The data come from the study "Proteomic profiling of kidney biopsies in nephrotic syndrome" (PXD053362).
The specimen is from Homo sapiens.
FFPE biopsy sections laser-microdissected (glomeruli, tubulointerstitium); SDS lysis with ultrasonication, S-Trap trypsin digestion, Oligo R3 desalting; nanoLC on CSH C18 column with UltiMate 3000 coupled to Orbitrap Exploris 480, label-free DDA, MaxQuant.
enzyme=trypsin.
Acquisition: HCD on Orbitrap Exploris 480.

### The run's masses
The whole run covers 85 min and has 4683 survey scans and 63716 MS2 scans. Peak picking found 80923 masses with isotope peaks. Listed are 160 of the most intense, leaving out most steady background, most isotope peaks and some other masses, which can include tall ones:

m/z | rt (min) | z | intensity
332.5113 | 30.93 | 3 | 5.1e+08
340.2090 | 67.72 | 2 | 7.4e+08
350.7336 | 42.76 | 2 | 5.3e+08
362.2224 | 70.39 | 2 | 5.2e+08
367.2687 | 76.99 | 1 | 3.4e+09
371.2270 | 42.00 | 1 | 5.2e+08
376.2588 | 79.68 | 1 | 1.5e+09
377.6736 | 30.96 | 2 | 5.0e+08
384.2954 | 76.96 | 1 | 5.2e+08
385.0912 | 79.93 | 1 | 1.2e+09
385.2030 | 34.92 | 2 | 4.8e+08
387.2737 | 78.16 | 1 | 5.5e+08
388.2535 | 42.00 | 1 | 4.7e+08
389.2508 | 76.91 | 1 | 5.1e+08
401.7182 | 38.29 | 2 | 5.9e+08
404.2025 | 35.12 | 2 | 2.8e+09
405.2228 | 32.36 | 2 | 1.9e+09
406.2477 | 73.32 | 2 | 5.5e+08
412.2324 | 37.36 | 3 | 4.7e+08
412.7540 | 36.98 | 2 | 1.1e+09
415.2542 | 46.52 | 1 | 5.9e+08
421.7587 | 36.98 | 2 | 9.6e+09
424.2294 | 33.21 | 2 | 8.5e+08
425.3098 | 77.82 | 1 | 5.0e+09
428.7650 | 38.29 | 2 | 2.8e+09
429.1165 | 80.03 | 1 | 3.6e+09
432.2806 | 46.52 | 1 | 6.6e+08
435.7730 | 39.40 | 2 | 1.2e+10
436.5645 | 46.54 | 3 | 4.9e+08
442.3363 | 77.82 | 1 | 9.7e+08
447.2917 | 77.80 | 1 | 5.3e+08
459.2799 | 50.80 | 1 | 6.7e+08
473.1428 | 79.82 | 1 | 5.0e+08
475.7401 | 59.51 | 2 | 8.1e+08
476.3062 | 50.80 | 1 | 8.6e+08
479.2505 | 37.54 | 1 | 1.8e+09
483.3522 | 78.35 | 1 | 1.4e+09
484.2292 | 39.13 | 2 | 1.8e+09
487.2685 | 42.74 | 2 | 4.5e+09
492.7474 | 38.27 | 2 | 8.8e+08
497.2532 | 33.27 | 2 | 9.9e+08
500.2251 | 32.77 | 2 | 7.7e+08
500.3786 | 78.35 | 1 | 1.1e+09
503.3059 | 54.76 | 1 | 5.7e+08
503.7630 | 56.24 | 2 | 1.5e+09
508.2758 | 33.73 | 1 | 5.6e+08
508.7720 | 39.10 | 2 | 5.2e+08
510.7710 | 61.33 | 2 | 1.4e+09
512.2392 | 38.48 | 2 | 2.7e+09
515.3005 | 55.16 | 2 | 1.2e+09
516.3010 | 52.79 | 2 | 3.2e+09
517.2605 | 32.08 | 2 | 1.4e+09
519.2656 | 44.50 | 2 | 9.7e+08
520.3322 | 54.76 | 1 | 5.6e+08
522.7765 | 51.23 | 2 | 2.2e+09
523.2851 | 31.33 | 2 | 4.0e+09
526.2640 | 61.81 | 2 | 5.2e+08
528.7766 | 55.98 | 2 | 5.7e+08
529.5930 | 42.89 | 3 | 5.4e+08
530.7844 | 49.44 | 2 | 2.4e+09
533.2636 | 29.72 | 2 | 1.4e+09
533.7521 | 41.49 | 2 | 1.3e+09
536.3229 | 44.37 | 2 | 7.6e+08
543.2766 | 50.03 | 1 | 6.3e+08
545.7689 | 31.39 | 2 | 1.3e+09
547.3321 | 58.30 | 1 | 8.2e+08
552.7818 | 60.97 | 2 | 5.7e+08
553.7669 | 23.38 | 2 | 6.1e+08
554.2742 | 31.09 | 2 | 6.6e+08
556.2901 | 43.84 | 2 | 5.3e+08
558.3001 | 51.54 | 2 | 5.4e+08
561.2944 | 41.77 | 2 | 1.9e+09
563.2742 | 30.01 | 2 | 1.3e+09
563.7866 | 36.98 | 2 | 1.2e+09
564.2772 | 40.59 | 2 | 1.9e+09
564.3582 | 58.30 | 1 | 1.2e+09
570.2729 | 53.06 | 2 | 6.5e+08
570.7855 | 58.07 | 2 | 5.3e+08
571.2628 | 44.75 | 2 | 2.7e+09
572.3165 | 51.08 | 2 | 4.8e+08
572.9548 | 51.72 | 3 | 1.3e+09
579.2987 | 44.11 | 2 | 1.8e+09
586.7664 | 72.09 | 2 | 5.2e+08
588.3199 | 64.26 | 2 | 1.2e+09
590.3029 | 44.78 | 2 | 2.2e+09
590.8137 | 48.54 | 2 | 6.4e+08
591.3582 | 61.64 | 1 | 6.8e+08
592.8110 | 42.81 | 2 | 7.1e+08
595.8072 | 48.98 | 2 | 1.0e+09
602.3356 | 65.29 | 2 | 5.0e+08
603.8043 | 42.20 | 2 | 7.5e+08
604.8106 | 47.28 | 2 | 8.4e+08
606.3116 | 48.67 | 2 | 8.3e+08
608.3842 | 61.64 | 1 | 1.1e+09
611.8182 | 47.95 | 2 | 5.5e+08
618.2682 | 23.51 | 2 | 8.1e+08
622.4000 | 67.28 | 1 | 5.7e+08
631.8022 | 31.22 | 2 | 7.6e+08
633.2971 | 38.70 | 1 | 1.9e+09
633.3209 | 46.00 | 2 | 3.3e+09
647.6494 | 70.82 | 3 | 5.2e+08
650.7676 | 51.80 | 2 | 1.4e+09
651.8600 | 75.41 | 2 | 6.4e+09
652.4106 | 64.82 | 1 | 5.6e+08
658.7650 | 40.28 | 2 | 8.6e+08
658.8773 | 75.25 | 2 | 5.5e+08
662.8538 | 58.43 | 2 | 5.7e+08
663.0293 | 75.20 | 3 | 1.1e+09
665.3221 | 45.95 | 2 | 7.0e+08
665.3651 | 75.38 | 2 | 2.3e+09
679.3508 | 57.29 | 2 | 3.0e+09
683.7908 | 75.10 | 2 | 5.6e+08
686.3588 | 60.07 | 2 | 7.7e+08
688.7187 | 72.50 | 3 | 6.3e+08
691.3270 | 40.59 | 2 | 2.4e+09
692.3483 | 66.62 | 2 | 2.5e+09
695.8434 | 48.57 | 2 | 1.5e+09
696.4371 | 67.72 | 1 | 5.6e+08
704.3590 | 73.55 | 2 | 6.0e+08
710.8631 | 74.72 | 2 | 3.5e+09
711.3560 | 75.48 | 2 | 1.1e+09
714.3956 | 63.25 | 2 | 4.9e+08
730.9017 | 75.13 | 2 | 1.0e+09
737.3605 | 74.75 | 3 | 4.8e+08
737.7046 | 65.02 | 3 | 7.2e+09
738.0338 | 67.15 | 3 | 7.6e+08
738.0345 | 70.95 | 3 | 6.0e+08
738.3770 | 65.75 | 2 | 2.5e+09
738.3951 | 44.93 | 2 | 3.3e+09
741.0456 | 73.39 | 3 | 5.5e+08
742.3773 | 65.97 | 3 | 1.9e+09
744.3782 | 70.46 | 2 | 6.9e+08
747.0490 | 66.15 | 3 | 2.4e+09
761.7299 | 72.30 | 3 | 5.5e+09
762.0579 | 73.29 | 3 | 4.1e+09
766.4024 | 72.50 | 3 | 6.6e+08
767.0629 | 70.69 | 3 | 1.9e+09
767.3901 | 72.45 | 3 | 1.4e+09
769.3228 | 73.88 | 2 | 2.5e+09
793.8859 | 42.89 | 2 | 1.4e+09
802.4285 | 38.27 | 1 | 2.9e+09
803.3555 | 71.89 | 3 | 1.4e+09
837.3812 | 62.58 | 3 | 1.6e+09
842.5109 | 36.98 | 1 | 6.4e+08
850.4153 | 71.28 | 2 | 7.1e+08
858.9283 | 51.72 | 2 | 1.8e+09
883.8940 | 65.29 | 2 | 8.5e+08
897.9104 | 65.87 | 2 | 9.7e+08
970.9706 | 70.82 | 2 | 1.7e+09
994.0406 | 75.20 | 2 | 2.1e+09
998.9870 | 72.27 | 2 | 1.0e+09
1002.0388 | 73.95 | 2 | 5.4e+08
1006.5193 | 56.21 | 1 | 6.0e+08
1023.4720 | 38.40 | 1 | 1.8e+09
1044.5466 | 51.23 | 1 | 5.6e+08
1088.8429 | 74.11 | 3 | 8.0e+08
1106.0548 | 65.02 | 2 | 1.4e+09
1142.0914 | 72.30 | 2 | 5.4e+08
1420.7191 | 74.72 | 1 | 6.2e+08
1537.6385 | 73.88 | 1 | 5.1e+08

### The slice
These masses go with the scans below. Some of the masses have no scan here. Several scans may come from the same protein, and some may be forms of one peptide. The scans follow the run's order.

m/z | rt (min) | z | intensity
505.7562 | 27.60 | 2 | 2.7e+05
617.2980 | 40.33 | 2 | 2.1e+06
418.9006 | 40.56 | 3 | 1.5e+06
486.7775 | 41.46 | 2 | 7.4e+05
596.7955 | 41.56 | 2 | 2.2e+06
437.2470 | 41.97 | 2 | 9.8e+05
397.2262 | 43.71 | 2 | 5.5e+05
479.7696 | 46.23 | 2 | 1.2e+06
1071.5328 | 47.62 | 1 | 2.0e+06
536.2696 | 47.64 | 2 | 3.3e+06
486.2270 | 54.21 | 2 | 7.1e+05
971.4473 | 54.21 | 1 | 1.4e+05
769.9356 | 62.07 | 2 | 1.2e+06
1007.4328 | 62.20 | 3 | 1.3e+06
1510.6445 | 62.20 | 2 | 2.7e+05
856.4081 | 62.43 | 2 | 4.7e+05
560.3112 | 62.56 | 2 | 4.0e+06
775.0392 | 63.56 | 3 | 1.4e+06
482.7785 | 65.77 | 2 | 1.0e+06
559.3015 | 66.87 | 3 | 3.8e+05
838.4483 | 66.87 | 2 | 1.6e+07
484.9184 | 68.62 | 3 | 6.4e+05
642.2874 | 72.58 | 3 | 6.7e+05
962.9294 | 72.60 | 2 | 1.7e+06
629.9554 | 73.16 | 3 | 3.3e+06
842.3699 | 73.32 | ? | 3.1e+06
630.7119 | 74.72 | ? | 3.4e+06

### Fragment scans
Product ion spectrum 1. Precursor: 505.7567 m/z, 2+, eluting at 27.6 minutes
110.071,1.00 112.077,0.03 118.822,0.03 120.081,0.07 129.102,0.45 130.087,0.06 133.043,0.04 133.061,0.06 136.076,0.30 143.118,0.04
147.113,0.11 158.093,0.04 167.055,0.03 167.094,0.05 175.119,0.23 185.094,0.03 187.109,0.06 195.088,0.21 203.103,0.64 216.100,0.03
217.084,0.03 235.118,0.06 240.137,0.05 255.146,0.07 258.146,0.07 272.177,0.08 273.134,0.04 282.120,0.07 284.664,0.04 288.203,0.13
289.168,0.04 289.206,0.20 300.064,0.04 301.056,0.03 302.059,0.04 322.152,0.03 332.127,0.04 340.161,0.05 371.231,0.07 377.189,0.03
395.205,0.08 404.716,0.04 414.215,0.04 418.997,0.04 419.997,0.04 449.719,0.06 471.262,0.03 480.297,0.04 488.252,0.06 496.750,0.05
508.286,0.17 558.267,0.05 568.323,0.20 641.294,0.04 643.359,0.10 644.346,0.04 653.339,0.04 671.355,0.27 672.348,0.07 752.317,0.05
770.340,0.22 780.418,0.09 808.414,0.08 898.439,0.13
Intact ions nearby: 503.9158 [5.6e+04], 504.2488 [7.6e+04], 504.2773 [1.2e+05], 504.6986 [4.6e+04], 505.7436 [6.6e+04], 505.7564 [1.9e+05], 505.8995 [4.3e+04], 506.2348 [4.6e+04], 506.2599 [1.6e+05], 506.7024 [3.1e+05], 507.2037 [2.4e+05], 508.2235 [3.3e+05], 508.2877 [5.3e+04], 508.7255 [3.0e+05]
Proposed peptide: HGSIIYHPS, 99%
Protein: Cytosolic 10-formyltetrahydrofolate dehydrogenase (ALDH1L1, O75891) (or a close relative)
Fragment matches:
110.071 immonium H
136.076 immonium Y
167.094 a2
185.094 y2-H2O
195.088 b2
203.103 y2
235.118 internal-HP
240.137 internal-GSI-H2O
258.146 internal-GSI
282.120 b3
322.152 y3-H2O
340.161 y3
371.231 internal-GSII
377.189 b4-H2O
395.205 b4
414.215 internal-IYH
480.297 a5
496.750 p-H2O++
508.286 b5
643.359 a6
653.339 b6-H2O
671.355 b6
780.418 a7
808.414 b7

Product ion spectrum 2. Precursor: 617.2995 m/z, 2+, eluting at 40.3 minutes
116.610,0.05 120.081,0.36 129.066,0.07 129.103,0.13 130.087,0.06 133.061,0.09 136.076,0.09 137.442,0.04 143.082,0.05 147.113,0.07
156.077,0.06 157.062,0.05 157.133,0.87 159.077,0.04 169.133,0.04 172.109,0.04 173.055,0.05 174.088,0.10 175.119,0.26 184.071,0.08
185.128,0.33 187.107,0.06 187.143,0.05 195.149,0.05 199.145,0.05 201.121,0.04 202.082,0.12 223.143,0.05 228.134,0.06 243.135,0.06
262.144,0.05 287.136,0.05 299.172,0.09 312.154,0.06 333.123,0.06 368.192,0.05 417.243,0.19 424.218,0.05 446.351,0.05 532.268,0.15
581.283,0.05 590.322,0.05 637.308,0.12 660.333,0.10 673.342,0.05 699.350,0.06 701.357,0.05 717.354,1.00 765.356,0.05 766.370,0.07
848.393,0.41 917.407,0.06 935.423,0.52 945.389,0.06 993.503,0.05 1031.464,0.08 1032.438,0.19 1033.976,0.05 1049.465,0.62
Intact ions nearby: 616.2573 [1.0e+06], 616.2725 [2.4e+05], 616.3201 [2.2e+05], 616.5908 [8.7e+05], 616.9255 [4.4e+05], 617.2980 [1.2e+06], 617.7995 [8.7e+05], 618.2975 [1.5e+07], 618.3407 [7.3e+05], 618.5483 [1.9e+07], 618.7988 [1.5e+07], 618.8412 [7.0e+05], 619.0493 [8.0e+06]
Proposed peptide: ALNSMGQDLER, 99%
Protein: Desmoglein-1 (DSG1, Q02413), a common contaminant
Fragment matches:
157.133 a2
174.088 internal-NS-CO
175.119 y1
184.071 internal-NS-H2O
185.128 b2
202.082 internal-NS
228.134 internal-LN
243.135 internal-LE
287.136 y2-NH3
299.172 b3
333.123 internal-NSM
368.192 b4-H2O
417.243 y3
532.268 y4
660.333 y5
699.350 y6-H2O
717.354 y6
848.393 y7
917.407 y8-H2O
935.423 y8
1031.464 y9-H2O
1032.438 y9-NH3
1049.465 y9

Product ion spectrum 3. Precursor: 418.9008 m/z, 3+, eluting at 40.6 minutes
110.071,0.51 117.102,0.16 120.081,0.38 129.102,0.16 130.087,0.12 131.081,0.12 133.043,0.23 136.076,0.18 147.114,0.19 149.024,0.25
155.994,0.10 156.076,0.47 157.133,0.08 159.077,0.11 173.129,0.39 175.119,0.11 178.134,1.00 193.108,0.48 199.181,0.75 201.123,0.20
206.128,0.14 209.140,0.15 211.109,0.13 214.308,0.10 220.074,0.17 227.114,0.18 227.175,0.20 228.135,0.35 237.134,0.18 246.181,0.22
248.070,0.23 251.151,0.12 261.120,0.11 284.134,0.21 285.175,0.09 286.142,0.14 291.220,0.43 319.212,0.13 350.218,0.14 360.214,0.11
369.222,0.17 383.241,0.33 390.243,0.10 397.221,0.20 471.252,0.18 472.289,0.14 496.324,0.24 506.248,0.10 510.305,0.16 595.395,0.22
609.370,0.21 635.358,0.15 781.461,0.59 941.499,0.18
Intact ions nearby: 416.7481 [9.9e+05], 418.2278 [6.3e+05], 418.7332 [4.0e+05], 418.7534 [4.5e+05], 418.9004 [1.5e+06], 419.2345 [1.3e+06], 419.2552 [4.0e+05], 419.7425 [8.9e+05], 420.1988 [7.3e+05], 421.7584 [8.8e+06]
Proposed peptide: ILSC[+57.0215]GEVIHVK, 99%
Protein: Inorganic pyrophosphatase 2, mitochondrial (PPA2, Q9H2U2)
Fragment matches:
110.071 immonium H
129.102 y1-H2O
130.087 y1-NH3
133.043 immonium C(cam)
147.114 y1
199.181 a2
227.175 b2
246.181 y2
286.142 internal-GEV
350.218 internal-VIH
383.241 y3
471.252 y8++
496.324 y4
506.248 y9-NH3++
595.395 y5
781.461 y7
941.499 y8

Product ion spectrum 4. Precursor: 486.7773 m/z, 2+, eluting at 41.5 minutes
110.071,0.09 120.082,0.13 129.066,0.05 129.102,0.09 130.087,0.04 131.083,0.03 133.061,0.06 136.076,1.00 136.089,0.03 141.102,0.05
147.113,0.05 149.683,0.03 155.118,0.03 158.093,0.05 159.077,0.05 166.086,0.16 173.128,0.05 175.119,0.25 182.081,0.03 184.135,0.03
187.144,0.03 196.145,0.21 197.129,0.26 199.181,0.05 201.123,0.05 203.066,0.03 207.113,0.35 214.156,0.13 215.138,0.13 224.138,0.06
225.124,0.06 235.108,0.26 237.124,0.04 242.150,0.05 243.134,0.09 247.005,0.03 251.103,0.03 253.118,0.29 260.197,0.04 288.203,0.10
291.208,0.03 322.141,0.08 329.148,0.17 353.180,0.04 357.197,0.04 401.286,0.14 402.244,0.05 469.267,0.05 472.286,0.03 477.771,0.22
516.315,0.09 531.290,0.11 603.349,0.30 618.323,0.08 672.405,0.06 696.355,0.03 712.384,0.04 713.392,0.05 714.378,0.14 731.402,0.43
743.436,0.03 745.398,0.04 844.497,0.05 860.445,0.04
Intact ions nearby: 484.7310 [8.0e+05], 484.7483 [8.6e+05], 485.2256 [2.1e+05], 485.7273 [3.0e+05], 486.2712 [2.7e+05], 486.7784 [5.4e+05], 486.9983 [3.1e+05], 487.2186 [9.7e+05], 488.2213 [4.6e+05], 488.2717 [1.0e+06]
Proposed peptide: QLQSDLLR, 99%
Protein: Galactose mutarotase (GALM, Q96C23)
Fragment matches:
158.093 y1-NH3
175.119 y1
214.156 a2
224.138 b2-H2O
225.124 b2-NH3
242.150 b2
288.203 y2
353.180 b3-NH3
357.197 y6-H2O++
401.286 y3
477.771 p-H2O++
516.315 y4
603.349 y5
713.392 y6-H2O
714.378 y6-NH3
731.402 y6
844.497 y7

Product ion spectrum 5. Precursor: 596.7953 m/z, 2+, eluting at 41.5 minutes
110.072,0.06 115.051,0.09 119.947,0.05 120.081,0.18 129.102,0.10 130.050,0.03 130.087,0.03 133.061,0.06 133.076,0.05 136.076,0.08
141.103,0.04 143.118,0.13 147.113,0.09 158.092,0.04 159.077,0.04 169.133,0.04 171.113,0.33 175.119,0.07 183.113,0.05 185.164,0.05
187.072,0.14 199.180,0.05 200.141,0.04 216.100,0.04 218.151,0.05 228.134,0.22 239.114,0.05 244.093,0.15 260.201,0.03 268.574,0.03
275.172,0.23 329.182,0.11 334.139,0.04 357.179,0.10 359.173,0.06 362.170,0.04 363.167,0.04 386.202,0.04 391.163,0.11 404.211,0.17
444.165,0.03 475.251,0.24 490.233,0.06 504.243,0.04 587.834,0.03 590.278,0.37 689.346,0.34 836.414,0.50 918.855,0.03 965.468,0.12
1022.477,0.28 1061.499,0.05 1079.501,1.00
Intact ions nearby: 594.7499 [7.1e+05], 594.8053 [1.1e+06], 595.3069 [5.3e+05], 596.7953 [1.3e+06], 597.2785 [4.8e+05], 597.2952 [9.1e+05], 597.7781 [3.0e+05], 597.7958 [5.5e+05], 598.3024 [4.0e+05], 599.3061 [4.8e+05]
Proposed peptide: IGGEFVDAEGAK, 99%
Protein: Cytosolic 10-formyltetrahydrofolate dehydrogenase (ALDH1L1, O75891)
Fragment matches:
115.051 internal-GG
120.081 immonium F
129.102 y1-H2O
130.087 y1-NH3
143.118 a2
147.113 y1
159.077 internal-GE-CO
171.113 b2
187.072 internal-GE
200.141 a3
218.151 y2
228.134 b3
244.093 internal-GGE
275.172 y3
329.182 a4
334.139 internal-GEF
357.179 b4
362.170 internal-FVD
386.202 y4-H2O
391.163 internal-GGEF
404.211 y4
475.251 y5
504.243 b5
590.278 y6
689.346 y7
836.414 y8
965.468 y9
1022.477 y10
1061.499 y11-H2O
1079.501 y11

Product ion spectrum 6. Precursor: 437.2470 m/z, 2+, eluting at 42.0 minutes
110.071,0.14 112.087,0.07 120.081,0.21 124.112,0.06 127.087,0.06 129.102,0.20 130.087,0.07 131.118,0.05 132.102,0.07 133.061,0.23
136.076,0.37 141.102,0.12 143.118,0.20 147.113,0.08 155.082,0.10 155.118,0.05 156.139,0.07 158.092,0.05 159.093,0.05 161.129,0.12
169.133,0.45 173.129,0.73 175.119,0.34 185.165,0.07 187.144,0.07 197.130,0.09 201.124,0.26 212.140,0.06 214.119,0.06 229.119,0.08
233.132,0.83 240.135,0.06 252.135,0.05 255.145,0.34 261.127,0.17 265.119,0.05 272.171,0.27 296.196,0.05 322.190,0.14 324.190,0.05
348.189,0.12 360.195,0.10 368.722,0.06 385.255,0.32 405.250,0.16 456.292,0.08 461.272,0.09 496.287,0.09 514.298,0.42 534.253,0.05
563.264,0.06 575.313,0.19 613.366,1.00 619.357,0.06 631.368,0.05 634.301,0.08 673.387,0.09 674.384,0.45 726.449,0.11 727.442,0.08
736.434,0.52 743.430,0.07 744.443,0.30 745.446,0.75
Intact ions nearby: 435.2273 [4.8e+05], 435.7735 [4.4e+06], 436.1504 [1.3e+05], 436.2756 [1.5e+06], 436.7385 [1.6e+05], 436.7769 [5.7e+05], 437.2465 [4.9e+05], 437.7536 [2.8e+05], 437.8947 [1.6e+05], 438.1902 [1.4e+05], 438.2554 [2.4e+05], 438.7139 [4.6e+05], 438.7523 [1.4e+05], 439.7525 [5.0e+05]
Proposed peptide: M[+15.9949]IVEIPR, 99%
Protein: Inorganic pyrophosphatase 2, mitochondrial (PPA2, Q9H2U2)
Fragment matches:
112.087 immonium R-NH3
158.092 y1-NH3
175.119 y1
197.130 b2-CH4SO
233.132 a2
255.145 y2-NH3
261.127 b2
272.171 y2
296.196 b3-CH4SO
360.195 b3
385.255 y3
405.250 p-CH4SO++
496.287 y4-H2O
514.298 y4
613.366 y5
726.449 y6

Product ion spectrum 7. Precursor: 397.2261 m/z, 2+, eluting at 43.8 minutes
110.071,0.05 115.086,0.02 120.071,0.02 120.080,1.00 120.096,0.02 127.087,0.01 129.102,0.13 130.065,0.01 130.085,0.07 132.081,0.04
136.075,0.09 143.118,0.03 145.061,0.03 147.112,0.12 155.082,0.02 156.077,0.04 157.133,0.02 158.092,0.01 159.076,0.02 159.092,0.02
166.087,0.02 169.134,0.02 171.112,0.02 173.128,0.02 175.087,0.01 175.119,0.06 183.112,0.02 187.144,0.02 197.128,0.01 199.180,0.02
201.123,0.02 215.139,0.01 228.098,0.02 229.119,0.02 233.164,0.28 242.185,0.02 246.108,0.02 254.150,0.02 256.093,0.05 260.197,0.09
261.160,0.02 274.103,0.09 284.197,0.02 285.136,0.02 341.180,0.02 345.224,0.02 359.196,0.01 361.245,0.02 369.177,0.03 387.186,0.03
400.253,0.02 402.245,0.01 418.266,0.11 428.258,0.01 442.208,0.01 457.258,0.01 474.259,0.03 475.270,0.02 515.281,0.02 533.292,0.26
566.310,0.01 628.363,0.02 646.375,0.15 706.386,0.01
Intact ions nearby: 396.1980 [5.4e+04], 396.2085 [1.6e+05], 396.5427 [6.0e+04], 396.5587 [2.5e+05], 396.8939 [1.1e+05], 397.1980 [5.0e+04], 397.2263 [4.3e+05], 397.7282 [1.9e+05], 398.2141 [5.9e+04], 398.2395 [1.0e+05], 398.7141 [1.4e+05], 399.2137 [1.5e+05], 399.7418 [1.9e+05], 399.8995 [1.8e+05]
Proposed peptide: FLDGTLK, 99%
Protein: Galactose mutarotase (GALM, Q96C23)
Fragment matches:
120.080 immonium F
129.102 y1-H2O
130.085 y1-NH3
147.112 y1
159.076 internal-GT
187.144 internal-TL-CO
197.128 internal-TL-H2O
201.123 y4-NH3++
215.139 internal-TL
229.119 internal-LD
233.164 a2
242.185 y2-H2O
256.093 internal-DGT-H2O
260.197 y2
261.160 b2
274.103 internal-DGT
361.245 y3
387.186 internal-LDGT
400.253 y4-H2O
418.266 y4
515.281 y5-H2O
533.292 y5
628.363 y6-H2O
646.375 y6

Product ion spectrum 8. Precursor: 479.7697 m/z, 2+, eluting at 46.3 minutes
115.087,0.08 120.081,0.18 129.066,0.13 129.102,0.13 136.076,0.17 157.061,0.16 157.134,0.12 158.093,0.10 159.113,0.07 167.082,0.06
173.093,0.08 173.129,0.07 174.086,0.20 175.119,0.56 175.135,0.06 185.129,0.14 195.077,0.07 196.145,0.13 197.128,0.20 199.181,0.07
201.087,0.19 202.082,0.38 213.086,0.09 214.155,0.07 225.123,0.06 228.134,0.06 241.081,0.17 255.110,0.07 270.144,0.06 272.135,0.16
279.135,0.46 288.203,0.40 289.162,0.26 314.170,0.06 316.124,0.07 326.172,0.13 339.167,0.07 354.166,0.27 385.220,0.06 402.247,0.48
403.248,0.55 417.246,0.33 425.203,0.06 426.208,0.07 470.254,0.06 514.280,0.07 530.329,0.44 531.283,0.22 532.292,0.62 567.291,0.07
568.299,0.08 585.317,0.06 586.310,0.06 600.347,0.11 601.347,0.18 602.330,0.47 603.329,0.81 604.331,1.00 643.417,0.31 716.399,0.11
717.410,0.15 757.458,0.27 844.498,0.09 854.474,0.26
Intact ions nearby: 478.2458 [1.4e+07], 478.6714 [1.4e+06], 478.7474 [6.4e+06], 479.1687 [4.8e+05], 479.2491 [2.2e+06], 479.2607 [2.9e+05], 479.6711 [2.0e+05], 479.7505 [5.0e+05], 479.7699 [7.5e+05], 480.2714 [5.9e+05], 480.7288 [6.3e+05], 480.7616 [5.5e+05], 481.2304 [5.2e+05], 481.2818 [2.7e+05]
Proposed peptide: NSNLLEIR, 99%
Protein: Desmoglein-1 (DSG1, Q02413), a common contaminant
Fragment matches:
158.093 y1-NH3
174.086 a2
175.119 y1
202.082 b2
288.203 y2
316.124 b3
417.246 y3
530.329 y4
643.417 y5
757.458 y6

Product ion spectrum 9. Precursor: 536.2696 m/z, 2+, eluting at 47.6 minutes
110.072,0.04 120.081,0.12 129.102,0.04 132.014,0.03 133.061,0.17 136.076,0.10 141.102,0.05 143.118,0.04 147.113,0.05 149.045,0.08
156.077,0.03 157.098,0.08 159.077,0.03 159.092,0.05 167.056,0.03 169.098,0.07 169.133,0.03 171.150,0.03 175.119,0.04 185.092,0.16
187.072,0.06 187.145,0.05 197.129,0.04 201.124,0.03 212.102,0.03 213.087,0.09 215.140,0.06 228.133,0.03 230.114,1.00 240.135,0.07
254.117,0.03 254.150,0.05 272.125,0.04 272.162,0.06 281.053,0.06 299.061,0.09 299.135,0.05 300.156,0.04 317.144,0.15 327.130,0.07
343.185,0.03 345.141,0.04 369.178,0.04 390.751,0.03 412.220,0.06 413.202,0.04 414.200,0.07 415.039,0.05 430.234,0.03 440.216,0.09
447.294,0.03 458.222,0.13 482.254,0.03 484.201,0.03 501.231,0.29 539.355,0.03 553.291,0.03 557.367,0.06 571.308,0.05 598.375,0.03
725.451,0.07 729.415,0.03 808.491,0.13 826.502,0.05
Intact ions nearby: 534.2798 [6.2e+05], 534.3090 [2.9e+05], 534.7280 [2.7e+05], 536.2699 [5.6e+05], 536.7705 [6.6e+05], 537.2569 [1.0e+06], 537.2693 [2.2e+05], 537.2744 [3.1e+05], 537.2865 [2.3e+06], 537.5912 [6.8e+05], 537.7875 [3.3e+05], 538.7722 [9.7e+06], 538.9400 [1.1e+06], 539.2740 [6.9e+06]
Proposed peptide: ADLTGISPSPN, 99%
Protein: Serpin B12 (SERPINB12, Q96P63)
Fragment matches:
133.061 y1
157.098 internal-SP-CO
159.077 a2
185.092 internal-SP
187.072 b2
187.145 internal-LT-CO
197.129 internal-LT-H2O
201.124 internal-IS
212.102 y2-H2O
213.087 y2-NH3
215.140 internal-LT
230.114 y2
272.125 internal-SPS
272.162 a3
299.135 y3-H2O
300.156 b3
317.144 y3
369.178 internal-SPSP
414.200 y4
440.216 b5-H2O
458.222 b5
484.201 y5-NH3
501.231 y5
571.308 b6

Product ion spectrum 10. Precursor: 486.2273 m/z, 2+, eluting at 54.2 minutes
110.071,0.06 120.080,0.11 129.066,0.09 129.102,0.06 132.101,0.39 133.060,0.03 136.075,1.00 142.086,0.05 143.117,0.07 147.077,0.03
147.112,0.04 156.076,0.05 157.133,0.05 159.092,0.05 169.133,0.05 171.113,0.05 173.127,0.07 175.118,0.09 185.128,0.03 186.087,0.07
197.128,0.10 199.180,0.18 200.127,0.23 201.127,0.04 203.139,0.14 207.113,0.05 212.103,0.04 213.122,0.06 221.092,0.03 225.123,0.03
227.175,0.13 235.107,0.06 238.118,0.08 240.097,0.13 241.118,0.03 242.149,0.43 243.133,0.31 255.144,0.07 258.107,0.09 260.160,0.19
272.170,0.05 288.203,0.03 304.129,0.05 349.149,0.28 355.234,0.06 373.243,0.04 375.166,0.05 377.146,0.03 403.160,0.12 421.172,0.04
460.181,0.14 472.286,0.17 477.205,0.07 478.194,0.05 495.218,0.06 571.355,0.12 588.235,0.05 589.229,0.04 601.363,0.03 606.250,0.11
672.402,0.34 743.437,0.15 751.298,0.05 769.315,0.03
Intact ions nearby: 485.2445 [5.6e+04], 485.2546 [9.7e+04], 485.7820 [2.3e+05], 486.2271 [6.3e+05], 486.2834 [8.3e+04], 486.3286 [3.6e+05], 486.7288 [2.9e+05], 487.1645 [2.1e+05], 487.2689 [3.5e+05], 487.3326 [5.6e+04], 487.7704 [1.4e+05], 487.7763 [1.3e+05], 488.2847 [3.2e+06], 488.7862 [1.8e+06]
Proposed peptide: EQYGQYAL, 99%
Protein: Desmoglein-1 (DSG1, Q02413), a common contaminant
Fragment matches:
132.101 y1
136.075 immonium Y
185.128 y2-H2O
203.139 y2
240.097 b2-H2O
258.107 b2
349.149 internal-QYG
403.160 b3-H2O
421.172 b3
460.181 b4-H2O
477.205 internal-QYGQ
478.194 b4
588.235 b5-H2O
589.229 b5-NH3
606.250 b5
751.298 b6-H2O
769.315 b6

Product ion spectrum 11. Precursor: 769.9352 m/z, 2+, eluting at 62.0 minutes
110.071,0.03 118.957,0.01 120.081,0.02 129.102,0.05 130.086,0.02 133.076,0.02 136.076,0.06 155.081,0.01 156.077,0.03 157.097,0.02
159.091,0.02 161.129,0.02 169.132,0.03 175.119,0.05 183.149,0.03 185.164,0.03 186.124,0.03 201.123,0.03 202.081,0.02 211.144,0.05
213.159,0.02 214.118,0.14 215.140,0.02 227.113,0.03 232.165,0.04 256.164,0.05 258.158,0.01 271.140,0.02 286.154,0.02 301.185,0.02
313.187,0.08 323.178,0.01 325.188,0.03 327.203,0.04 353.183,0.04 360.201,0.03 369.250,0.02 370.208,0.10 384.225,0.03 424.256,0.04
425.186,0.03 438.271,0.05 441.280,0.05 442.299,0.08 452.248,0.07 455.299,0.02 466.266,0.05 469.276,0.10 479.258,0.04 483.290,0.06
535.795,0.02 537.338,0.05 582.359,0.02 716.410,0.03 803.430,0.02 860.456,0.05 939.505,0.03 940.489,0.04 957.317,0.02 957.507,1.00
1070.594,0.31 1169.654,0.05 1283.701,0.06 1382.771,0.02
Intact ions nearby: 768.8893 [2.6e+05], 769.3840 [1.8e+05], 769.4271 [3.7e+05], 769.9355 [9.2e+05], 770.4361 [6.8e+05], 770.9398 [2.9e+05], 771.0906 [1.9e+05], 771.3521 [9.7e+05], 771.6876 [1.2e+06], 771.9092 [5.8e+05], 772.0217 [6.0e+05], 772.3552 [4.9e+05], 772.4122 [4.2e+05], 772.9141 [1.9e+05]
Proposed peptide: GVVNVLPGSGSLVGQR, 99%
Protein: Cytosolic 10-formyltetrahydrofolate dehydrogenase (ALDH1L1, O75891)
Fragment matches:
129.102 a2
155.081 internal-PG
157.097 b2
175.119 y1
183.149 internal-LP-CO
185.164 internal-VL-CO
186.124 internal-VN-CO
201.123 internal-SL
202.081 internal-GSG
211.144 internal-LP
213.159 internal-VL
214.118 internal-VN
256.164 b3
286.154 y2-NH3
313.187 internal-VVN
327.203 internal-NVL
353.183 b4-NH3
360.201 y3
370.208 b4
424.256 internal-NVLP
441.280 a5
452.248 b5-NH3
469.276 b5
479.258 y10++
535.795 y11++
582.359 b6
716.410 y7
803.430 y8
860.456 y9
939.505 y10-H2O
940.489 y10-NH3
957.507 y10
1070.594 y11
1169.654 y12
1283.701 y13
1382.771 y14

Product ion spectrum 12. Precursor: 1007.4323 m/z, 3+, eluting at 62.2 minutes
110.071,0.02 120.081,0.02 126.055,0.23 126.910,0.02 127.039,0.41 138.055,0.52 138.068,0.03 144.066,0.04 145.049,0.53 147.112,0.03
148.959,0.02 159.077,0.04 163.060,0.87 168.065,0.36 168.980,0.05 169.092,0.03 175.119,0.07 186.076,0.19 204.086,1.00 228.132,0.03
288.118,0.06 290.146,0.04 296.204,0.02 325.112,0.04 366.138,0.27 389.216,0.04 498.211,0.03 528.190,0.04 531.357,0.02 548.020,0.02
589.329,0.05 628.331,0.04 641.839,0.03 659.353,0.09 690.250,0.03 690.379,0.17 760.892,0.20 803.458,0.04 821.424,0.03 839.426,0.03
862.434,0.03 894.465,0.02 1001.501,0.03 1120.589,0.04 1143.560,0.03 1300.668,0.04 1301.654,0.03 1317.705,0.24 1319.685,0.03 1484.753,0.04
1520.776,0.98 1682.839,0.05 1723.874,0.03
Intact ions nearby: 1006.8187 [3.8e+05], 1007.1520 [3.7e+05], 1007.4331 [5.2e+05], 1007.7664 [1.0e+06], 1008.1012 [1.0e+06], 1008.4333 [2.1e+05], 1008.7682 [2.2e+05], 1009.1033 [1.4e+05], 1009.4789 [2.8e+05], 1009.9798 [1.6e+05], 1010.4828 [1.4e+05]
Proposed peptide: TGEIN[+1702.5813]ITSIVDR, 90%
Protein: Desmoglein-1 (DSG1, Q02413), a common contaminant
Fragment matches:
138.055 HexNAc fragment oxonium
144.066 HexNAc fragment oxonium
159.077 b2
168.065 HexNAc-2H2O oxonium
175.119 y1
186.076 HexNAc-H2O oxonium
204.086 HexNAc oxonium
288.118 b3
290.146 y2
366.138 HexHexNAc oxonium
389.216 y3
528.190 Hex2HexNAc oxonium
589.329 y5
628.331 b6
659.353 Y0++
690.379 y6
760.892 Y1++
803.458 y7
862.434 Y2++
1317.705 Y0
1520.776 Y1
1723.874 Y2

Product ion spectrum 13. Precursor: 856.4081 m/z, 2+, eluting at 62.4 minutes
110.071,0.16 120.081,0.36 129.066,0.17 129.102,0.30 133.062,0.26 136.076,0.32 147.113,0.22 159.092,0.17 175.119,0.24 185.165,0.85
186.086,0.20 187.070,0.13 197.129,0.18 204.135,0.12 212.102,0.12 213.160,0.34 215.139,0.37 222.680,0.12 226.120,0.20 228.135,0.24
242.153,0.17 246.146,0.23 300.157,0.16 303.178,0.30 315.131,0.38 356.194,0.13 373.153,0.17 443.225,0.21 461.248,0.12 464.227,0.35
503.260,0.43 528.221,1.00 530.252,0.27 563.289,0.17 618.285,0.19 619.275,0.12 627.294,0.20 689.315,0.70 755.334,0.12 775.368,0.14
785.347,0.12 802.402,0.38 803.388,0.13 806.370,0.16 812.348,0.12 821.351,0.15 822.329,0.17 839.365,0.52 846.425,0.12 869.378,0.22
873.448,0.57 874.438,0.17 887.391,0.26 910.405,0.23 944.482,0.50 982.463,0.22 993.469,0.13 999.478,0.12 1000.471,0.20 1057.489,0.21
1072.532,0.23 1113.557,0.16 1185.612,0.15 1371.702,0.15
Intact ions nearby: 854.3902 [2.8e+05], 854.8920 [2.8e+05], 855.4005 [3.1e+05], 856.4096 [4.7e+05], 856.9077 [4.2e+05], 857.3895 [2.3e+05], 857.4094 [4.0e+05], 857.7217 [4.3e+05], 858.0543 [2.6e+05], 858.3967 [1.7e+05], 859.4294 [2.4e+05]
Proposed peptide: GGAEVQIFAPDVPQM[+15.9949]H, 60%; else GGAEVQIFAPDVP[+15.9949]QMH, 15%
Same sequence; the site is what is uncertain.
Protein: Glutamine amidotransferase-like class 1 domain-containing protein 3, mitochondrial (GATD3, P0DPI2), if the peptide is right
Fragment matches (best match):
110.071 immonium H
120.081 immonium F
186.086 b3
315.131 b4
373.153 internal-PQM[+15.9949]
464.227 y4-CH4SO
528.221 y4
563.289 y5-CH4SO
627.294 y5
775.368 y7-CH4SO
802.402 b8
821.351 y7-H2O
822.329 y7-NH3
839.365 y7
873.448 b9
910.405 y8
993.469 y9-CH4SO
1057.489 y9

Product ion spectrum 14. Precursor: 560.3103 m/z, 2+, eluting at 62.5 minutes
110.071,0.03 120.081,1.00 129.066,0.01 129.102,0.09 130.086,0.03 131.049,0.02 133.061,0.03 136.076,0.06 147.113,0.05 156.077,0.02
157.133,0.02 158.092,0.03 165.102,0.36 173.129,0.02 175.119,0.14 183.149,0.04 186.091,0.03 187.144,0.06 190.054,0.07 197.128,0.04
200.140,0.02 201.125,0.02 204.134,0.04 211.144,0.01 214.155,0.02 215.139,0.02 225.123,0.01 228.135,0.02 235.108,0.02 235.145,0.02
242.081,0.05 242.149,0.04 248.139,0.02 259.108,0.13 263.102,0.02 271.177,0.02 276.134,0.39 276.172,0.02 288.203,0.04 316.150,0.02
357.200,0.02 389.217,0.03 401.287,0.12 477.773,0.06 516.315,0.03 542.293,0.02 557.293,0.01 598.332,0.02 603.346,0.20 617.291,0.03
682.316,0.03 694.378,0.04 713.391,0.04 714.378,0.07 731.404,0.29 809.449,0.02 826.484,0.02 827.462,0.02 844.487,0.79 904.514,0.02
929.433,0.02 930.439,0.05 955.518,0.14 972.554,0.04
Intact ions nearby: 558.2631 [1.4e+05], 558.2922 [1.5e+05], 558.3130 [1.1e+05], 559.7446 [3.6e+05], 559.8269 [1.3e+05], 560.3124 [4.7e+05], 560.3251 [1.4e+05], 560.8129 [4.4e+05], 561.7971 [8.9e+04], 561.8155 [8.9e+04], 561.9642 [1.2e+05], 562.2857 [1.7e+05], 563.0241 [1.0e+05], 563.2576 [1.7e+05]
Compared with scan 4, the neutral mass is about 147.07 Da heavier. Shared peaks include scan 4's y1, y2, y3, y4, y5, y6 and y7. Shifted by that mass: that scan's b2 to 389.217 (b3 here).
Proposed peptide: FQLQSDLLR, 99%
Protein: Galactose mutarotase (GALM, Q96C23)
Fragment matches:
120.081 immonium F
158.092 y1-NH3
175.119 y1
214.155 internal-QL-CO
242.149 internal-QL
248.139 a2
259.108 b2-NH3
271.177 y2-NH3
276.134 b2
288.203 y2
316.150 internal-SDL
357.200 y6-H2O++
389.217 b3
401.287 y3
477.773 y8-H2O++
516.315 y4
603.346 y5
713.391 y6-H2O
714.378 y6-NH3
731.404 y6
826.484 y7-H2O
827.462 y7-NH3
844.487 y7
955.518 y8-NH3
972.554 y8

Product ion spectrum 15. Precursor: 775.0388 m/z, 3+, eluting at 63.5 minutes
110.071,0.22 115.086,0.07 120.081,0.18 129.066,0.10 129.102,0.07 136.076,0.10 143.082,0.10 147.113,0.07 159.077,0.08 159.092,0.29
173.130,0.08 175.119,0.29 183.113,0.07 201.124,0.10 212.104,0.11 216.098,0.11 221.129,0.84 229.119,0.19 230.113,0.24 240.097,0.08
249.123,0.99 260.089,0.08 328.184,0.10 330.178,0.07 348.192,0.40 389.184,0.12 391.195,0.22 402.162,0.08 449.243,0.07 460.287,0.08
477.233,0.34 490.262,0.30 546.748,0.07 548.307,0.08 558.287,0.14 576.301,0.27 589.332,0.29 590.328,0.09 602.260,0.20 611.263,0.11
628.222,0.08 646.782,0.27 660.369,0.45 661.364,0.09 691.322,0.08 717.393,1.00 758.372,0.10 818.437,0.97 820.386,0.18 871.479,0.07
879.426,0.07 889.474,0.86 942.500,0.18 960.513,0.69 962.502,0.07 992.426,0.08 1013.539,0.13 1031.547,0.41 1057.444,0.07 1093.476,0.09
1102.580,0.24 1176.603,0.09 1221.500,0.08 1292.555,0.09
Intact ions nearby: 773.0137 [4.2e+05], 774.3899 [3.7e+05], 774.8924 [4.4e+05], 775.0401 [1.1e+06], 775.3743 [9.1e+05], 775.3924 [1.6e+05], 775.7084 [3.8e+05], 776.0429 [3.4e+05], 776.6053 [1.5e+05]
Proposed peptide: TFVEVDEN[+0.9840]GTQAAAATGAVVSER, 95%
Protein: Serpin B12 (SERPINB12, Q96P63)
Fragment matches:
115.086 internal-AA-CO
120.081 immonium F
129.066 internal-GA
143.082 internal-AA
159.077 internal-GT
175.119 y1
201.124 internal-VE-CO
212.104 internal-TQ-H2O
221.129 a2
229.119 internal-VE
230.113 internal-TQ
249.123 b2
330.178 b3-H2O
348.192 b3
391.195 y3
402.162 internal-N[+0.9840]GTQ
449.243 a4
477.233 b4
490.262 y4
548.307 a5
558.287 b5-H2O
576.301 b5
589.332 y5
660.369 y6
691.322 b6
717.393 y7
818.437 y8
820.386 b7
889.474 y9
942.500 y10-H2O
960.513 y10
992.426 b9
1013.539 y11-H2O
1031.547 y11
1093.476 b10
1102.580 y12
1292.555 b12

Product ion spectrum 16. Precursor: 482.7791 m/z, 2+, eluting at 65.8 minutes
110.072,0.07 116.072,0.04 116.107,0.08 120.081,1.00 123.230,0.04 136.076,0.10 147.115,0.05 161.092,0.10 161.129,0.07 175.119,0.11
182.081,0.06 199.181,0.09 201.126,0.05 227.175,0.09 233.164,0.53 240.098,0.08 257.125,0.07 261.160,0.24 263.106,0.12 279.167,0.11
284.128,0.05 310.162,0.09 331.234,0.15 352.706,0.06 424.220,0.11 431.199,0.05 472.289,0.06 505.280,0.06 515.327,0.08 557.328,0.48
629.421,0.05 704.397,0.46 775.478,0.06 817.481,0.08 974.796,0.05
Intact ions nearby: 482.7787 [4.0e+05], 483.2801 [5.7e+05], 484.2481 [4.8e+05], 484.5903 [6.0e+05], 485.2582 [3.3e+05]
Proposed peptide: FLFPEGIK[+14.0157], 75%
Protein: Cytosolic 10-formyltetrahydrofolate dehydrogenase (ALDH1L1, O75891) (or a close relative), if the peptide is right
Fragment matches:
120.081 immonium F
161.129 y1
233.164 a2
261.160 b2
279.167 y5++
331.234 y3
352.706 y6++
505.280 b4
557.328 y5
704.397 y6
817.481 y7

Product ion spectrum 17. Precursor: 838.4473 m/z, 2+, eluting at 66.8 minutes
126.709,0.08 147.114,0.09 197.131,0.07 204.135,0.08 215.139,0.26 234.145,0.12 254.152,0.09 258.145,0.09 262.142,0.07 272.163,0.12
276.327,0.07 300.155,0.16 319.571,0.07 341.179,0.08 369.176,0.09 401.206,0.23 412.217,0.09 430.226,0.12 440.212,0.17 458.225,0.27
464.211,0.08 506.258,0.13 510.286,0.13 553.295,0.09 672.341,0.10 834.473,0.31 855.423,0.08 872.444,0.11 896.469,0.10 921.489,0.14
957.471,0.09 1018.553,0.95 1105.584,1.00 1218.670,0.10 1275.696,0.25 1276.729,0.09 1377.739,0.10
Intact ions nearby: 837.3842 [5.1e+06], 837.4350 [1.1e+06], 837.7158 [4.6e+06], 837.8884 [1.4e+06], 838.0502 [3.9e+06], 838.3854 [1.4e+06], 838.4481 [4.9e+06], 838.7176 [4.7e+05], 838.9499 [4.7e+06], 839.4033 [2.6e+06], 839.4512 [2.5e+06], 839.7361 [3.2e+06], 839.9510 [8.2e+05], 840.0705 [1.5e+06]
Compared with scan 9, this peptide measures about 604.36 Da heavier. Shared peaks include that scan's b3 and b5. Moved by the same mass: scan 9's y2 to 834.473 (y7 here), y3 to 921.489 (y8 here), y4 to 1018.553 (y9 here), y5 to 1105.584 (y10 here).
Proposed peptide: ADLTGISPSPNLYLSK, 99%
Protein: Serpin B12 (SERPINB12, Q96P63)
Fragment matches:
147.114 y1
215.139 internal-LT
234.145 y2
258.145 internal-GIS
272.163 a3
300.155 b3
369.176 internal-SPSP
401.206 b4
412.217 internal-SPNL
430.226 a5
440.212 b5-H2O
458.225 b5
510.286 y4
553.295 y10++
834.473 y7
921.489 y8
1018.553 y9
1105.584 y10
1218.670 y11
1275.696 y12

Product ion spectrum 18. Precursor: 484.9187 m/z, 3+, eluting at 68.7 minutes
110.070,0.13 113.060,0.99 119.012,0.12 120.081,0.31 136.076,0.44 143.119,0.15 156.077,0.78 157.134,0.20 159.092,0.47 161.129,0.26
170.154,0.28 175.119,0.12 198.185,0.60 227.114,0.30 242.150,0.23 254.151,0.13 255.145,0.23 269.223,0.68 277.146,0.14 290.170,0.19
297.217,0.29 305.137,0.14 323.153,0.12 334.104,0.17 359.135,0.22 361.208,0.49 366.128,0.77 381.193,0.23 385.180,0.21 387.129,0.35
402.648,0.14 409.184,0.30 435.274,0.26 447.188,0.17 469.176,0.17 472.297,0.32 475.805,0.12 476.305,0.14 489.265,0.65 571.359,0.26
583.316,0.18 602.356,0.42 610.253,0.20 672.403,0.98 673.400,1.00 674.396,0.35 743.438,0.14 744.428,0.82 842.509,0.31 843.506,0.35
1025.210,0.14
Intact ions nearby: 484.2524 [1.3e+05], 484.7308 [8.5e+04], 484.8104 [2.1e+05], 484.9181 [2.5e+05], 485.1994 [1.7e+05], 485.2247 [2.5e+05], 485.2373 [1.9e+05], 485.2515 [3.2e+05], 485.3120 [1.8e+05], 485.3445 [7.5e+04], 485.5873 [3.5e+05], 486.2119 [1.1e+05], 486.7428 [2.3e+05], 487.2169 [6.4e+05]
Proposed peptide: YSDMIVAAIQAEK[+14.0157], 85%
Protein: Histone H1.0 (H1-0, P07305)
Fragment matches:
136.076 immonium Y
143.119 y1-H2O
161.129 y1
242.150 internal-VAA
290.170 y2
334.104 internal-SDM
361.208 y3
366.128 b3
447.188 internal-SDMI
489.265 y4
602.356 y5
610.253 b5
673.400 y6
744.428 y7
843.506 y8

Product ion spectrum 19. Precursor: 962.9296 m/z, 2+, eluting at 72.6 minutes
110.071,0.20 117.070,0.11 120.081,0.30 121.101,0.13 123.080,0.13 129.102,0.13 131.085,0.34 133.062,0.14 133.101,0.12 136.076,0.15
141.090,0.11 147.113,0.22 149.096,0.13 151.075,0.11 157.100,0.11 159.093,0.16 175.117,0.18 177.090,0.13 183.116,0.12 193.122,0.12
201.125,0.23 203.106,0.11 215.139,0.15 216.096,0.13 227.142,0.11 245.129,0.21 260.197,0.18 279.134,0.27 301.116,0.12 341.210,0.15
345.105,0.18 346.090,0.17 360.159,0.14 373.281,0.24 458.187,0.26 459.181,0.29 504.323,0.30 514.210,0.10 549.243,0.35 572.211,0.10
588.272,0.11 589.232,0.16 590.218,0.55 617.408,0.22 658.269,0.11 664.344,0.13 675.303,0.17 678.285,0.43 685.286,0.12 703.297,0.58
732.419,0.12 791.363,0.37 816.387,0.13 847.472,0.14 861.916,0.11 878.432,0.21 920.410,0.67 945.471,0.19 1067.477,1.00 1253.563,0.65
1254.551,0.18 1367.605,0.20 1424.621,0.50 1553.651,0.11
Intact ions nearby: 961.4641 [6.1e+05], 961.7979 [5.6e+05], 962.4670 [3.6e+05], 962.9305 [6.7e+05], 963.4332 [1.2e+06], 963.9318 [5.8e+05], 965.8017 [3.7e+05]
Proposed peptide: ISGNEGNWFEIEMNER, 99%
Protein: Desmoglein-1 (DSG1, Q02413), a common contaminant
Fragment matches:
120.081 immonium F
159.093 immonium W
175.117 y1
183.116 b2-H2O
201.125 b2
301.116 internal-GNE
549.243 y4
675.303 y10-H2O++
678.285 y5
791.363 y6
920.410 y7
1067.477 y8
1253.563 y9
1367.605 y10
1424.621 y11
1553.651 y12

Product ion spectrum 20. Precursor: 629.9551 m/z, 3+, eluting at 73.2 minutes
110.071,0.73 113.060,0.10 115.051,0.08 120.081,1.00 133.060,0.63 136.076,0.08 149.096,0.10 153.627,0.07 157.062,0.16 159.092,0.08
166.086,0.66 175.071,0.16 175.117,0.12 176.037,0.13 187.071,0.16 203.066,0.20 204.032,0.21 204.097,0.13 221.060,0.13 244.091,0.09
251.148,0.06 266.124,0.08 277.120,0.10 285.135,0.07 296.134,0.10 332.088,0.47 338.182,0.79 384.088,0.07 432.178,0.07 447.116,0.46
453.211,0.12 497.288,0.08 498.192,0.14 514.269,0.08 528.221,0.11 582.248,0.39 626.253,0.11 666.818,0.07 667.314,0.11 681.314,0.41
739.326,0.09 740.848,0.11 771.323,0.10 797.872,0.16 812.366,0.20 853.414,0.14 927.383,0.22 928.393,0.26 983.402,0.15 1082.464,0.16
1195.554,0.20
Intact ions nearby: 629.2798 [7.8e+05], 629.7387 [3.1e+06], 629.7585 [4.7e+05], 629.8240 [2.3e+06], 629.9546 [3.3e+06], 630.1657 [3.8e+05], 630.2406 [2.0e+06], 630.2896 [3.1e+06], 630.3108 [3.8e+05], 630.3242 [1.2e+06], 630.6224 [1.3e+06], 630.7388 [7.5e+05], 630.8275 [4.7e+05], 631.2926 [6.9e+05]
Proposed peptide: SDSAHQIDEVLHFNEF, 99%
Protein: Serpin B12 (SERPINB12, Q96P63)
Fragment matches:
110.071 immonium H
120.081 immonium F
166.086 y1
175.071 a2
203.066 b2
277.120 y2-H2O
296.134 internal-SAH
497.288 internal-VLHF
498.192 b5
528.221 internal-HFNE
626.253 b6
666.818 b12++
667.314 b12++ isotope
739.326 b7
983.402 b9
1082.464 b10
1195.554 b11

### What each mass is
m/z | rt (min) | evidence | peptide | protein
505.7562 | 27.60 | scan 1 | HGSIIYHPS | ALDH1L1 (or a close relative)
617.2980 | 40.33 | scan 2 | ALNSMGQDLER | DSG1, a contaminant
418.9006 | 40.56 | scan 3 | ILSC[+57.0215]GEVIHVK | PPA2
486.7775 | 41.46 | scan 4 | QLQSDLLR | GALM
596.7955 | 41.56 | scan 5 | IGGEFVDAEGAK | ALDH1L1
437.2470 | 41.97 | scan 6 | M[+15.9949]IVEIPR | PPA2
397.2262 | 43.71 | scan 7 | FLDGTLK | GALM
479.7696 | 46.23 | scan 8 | NSNLLEIR | DSG1, a contaminant
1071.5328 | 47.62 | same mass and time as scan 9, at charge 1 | ADLTGISPSPN | SERPINB12
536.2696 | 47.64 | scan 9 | ADLTGISPSPN | SERPINB12
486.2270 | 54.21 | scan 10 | EQYGQYAL | DSG1, a contaminant
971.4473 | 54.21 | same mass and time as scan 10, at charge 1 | EQYGQYAL | DSG1, a contaminant
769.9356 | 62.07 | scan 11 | GVVNVLPGSGSLVGQR | ALDH1L1
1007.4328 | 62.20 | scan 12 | TGEIN[+1702.5813]ITSIVDR | DSG1, a contaminant
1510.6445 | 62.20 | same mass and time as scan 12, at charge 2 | TGEIN[+1702.5813]ITSIVDR | DSG1, a contaminant
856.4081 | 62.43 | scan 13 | GGAEVQIFAPDVPQM[+15.9949]H (uncertain) | GATD3, if the peptide is right
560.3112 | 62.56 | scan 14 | FQLQSDLLR | GALM
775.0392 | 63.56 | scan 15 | TFVEVDEN[+0.9840]GTQAAAATGAVVSER | SERPINB12
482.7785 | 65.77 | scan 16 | FLFPEGIK[+14.0157] (uncertain) | ALDH1L1 (or a close relative), if the peptide is right
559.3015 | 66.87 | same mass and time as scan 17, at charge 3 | ADLTGISPSPNLYLSK | SERPINB12
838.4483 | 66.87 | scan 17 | ADLTGISPSPNLYLSK | SERPINB12
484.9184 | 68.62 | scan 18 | YSDMIVAAIQAEK[+14.0157] | H1-0
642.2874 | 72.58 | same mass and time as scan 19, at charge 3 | ISGNEGNWFEIEMNER | DSG1, a contaminant
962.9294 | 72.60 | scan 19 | ISGNEGNWFEIEMNER | DSG1, a contaminant
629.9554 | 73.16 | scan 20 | SDSAHQIDEVLHFNEF | SERPINB12
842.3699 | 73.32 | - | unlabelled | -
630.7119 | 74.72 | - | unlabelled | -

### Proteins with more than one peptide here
- Scans 1, 5 and 11: 3 peptides of Cytosolic 10-formyltetrahydrofolate dehydrogenase (ALDH1L1, O75891). These scans cover residues 100-108, 426-437 and 621-636 of its 902 residues. 1 of the peptides could also come from a close relative. Scan 16 may belong here too.
- Scans 2, 8, 10, 12 and 19: 5 peptides of Desmoglein-1 (DSG1, Q02413), a common contaminant. These scans cover residues 106-117, 129-139, 228-235, 284-291 and 310-325 of its 1049 residues.
- Scans 3 and 6: 2 peptides of Inorganic pyrophosphatase 2, mitochondrial (PPA2, Q9H2U2). These scans cover residues 94-100 and 177-187 of its 334 residues.
- Scans 4, 7 and 14: 3 peptides of Galactose mutarotase (GALM, Q96C23). These scans cover residues 22-30 and 285-291 of its 342 residues.
- Scans 9, 15, 17 and 20: 4 peptides of Serpin B12 (SERPINB12, Q96P63). These scans cover residues 48-63, 328-343 and 348-370 of its 405 residues.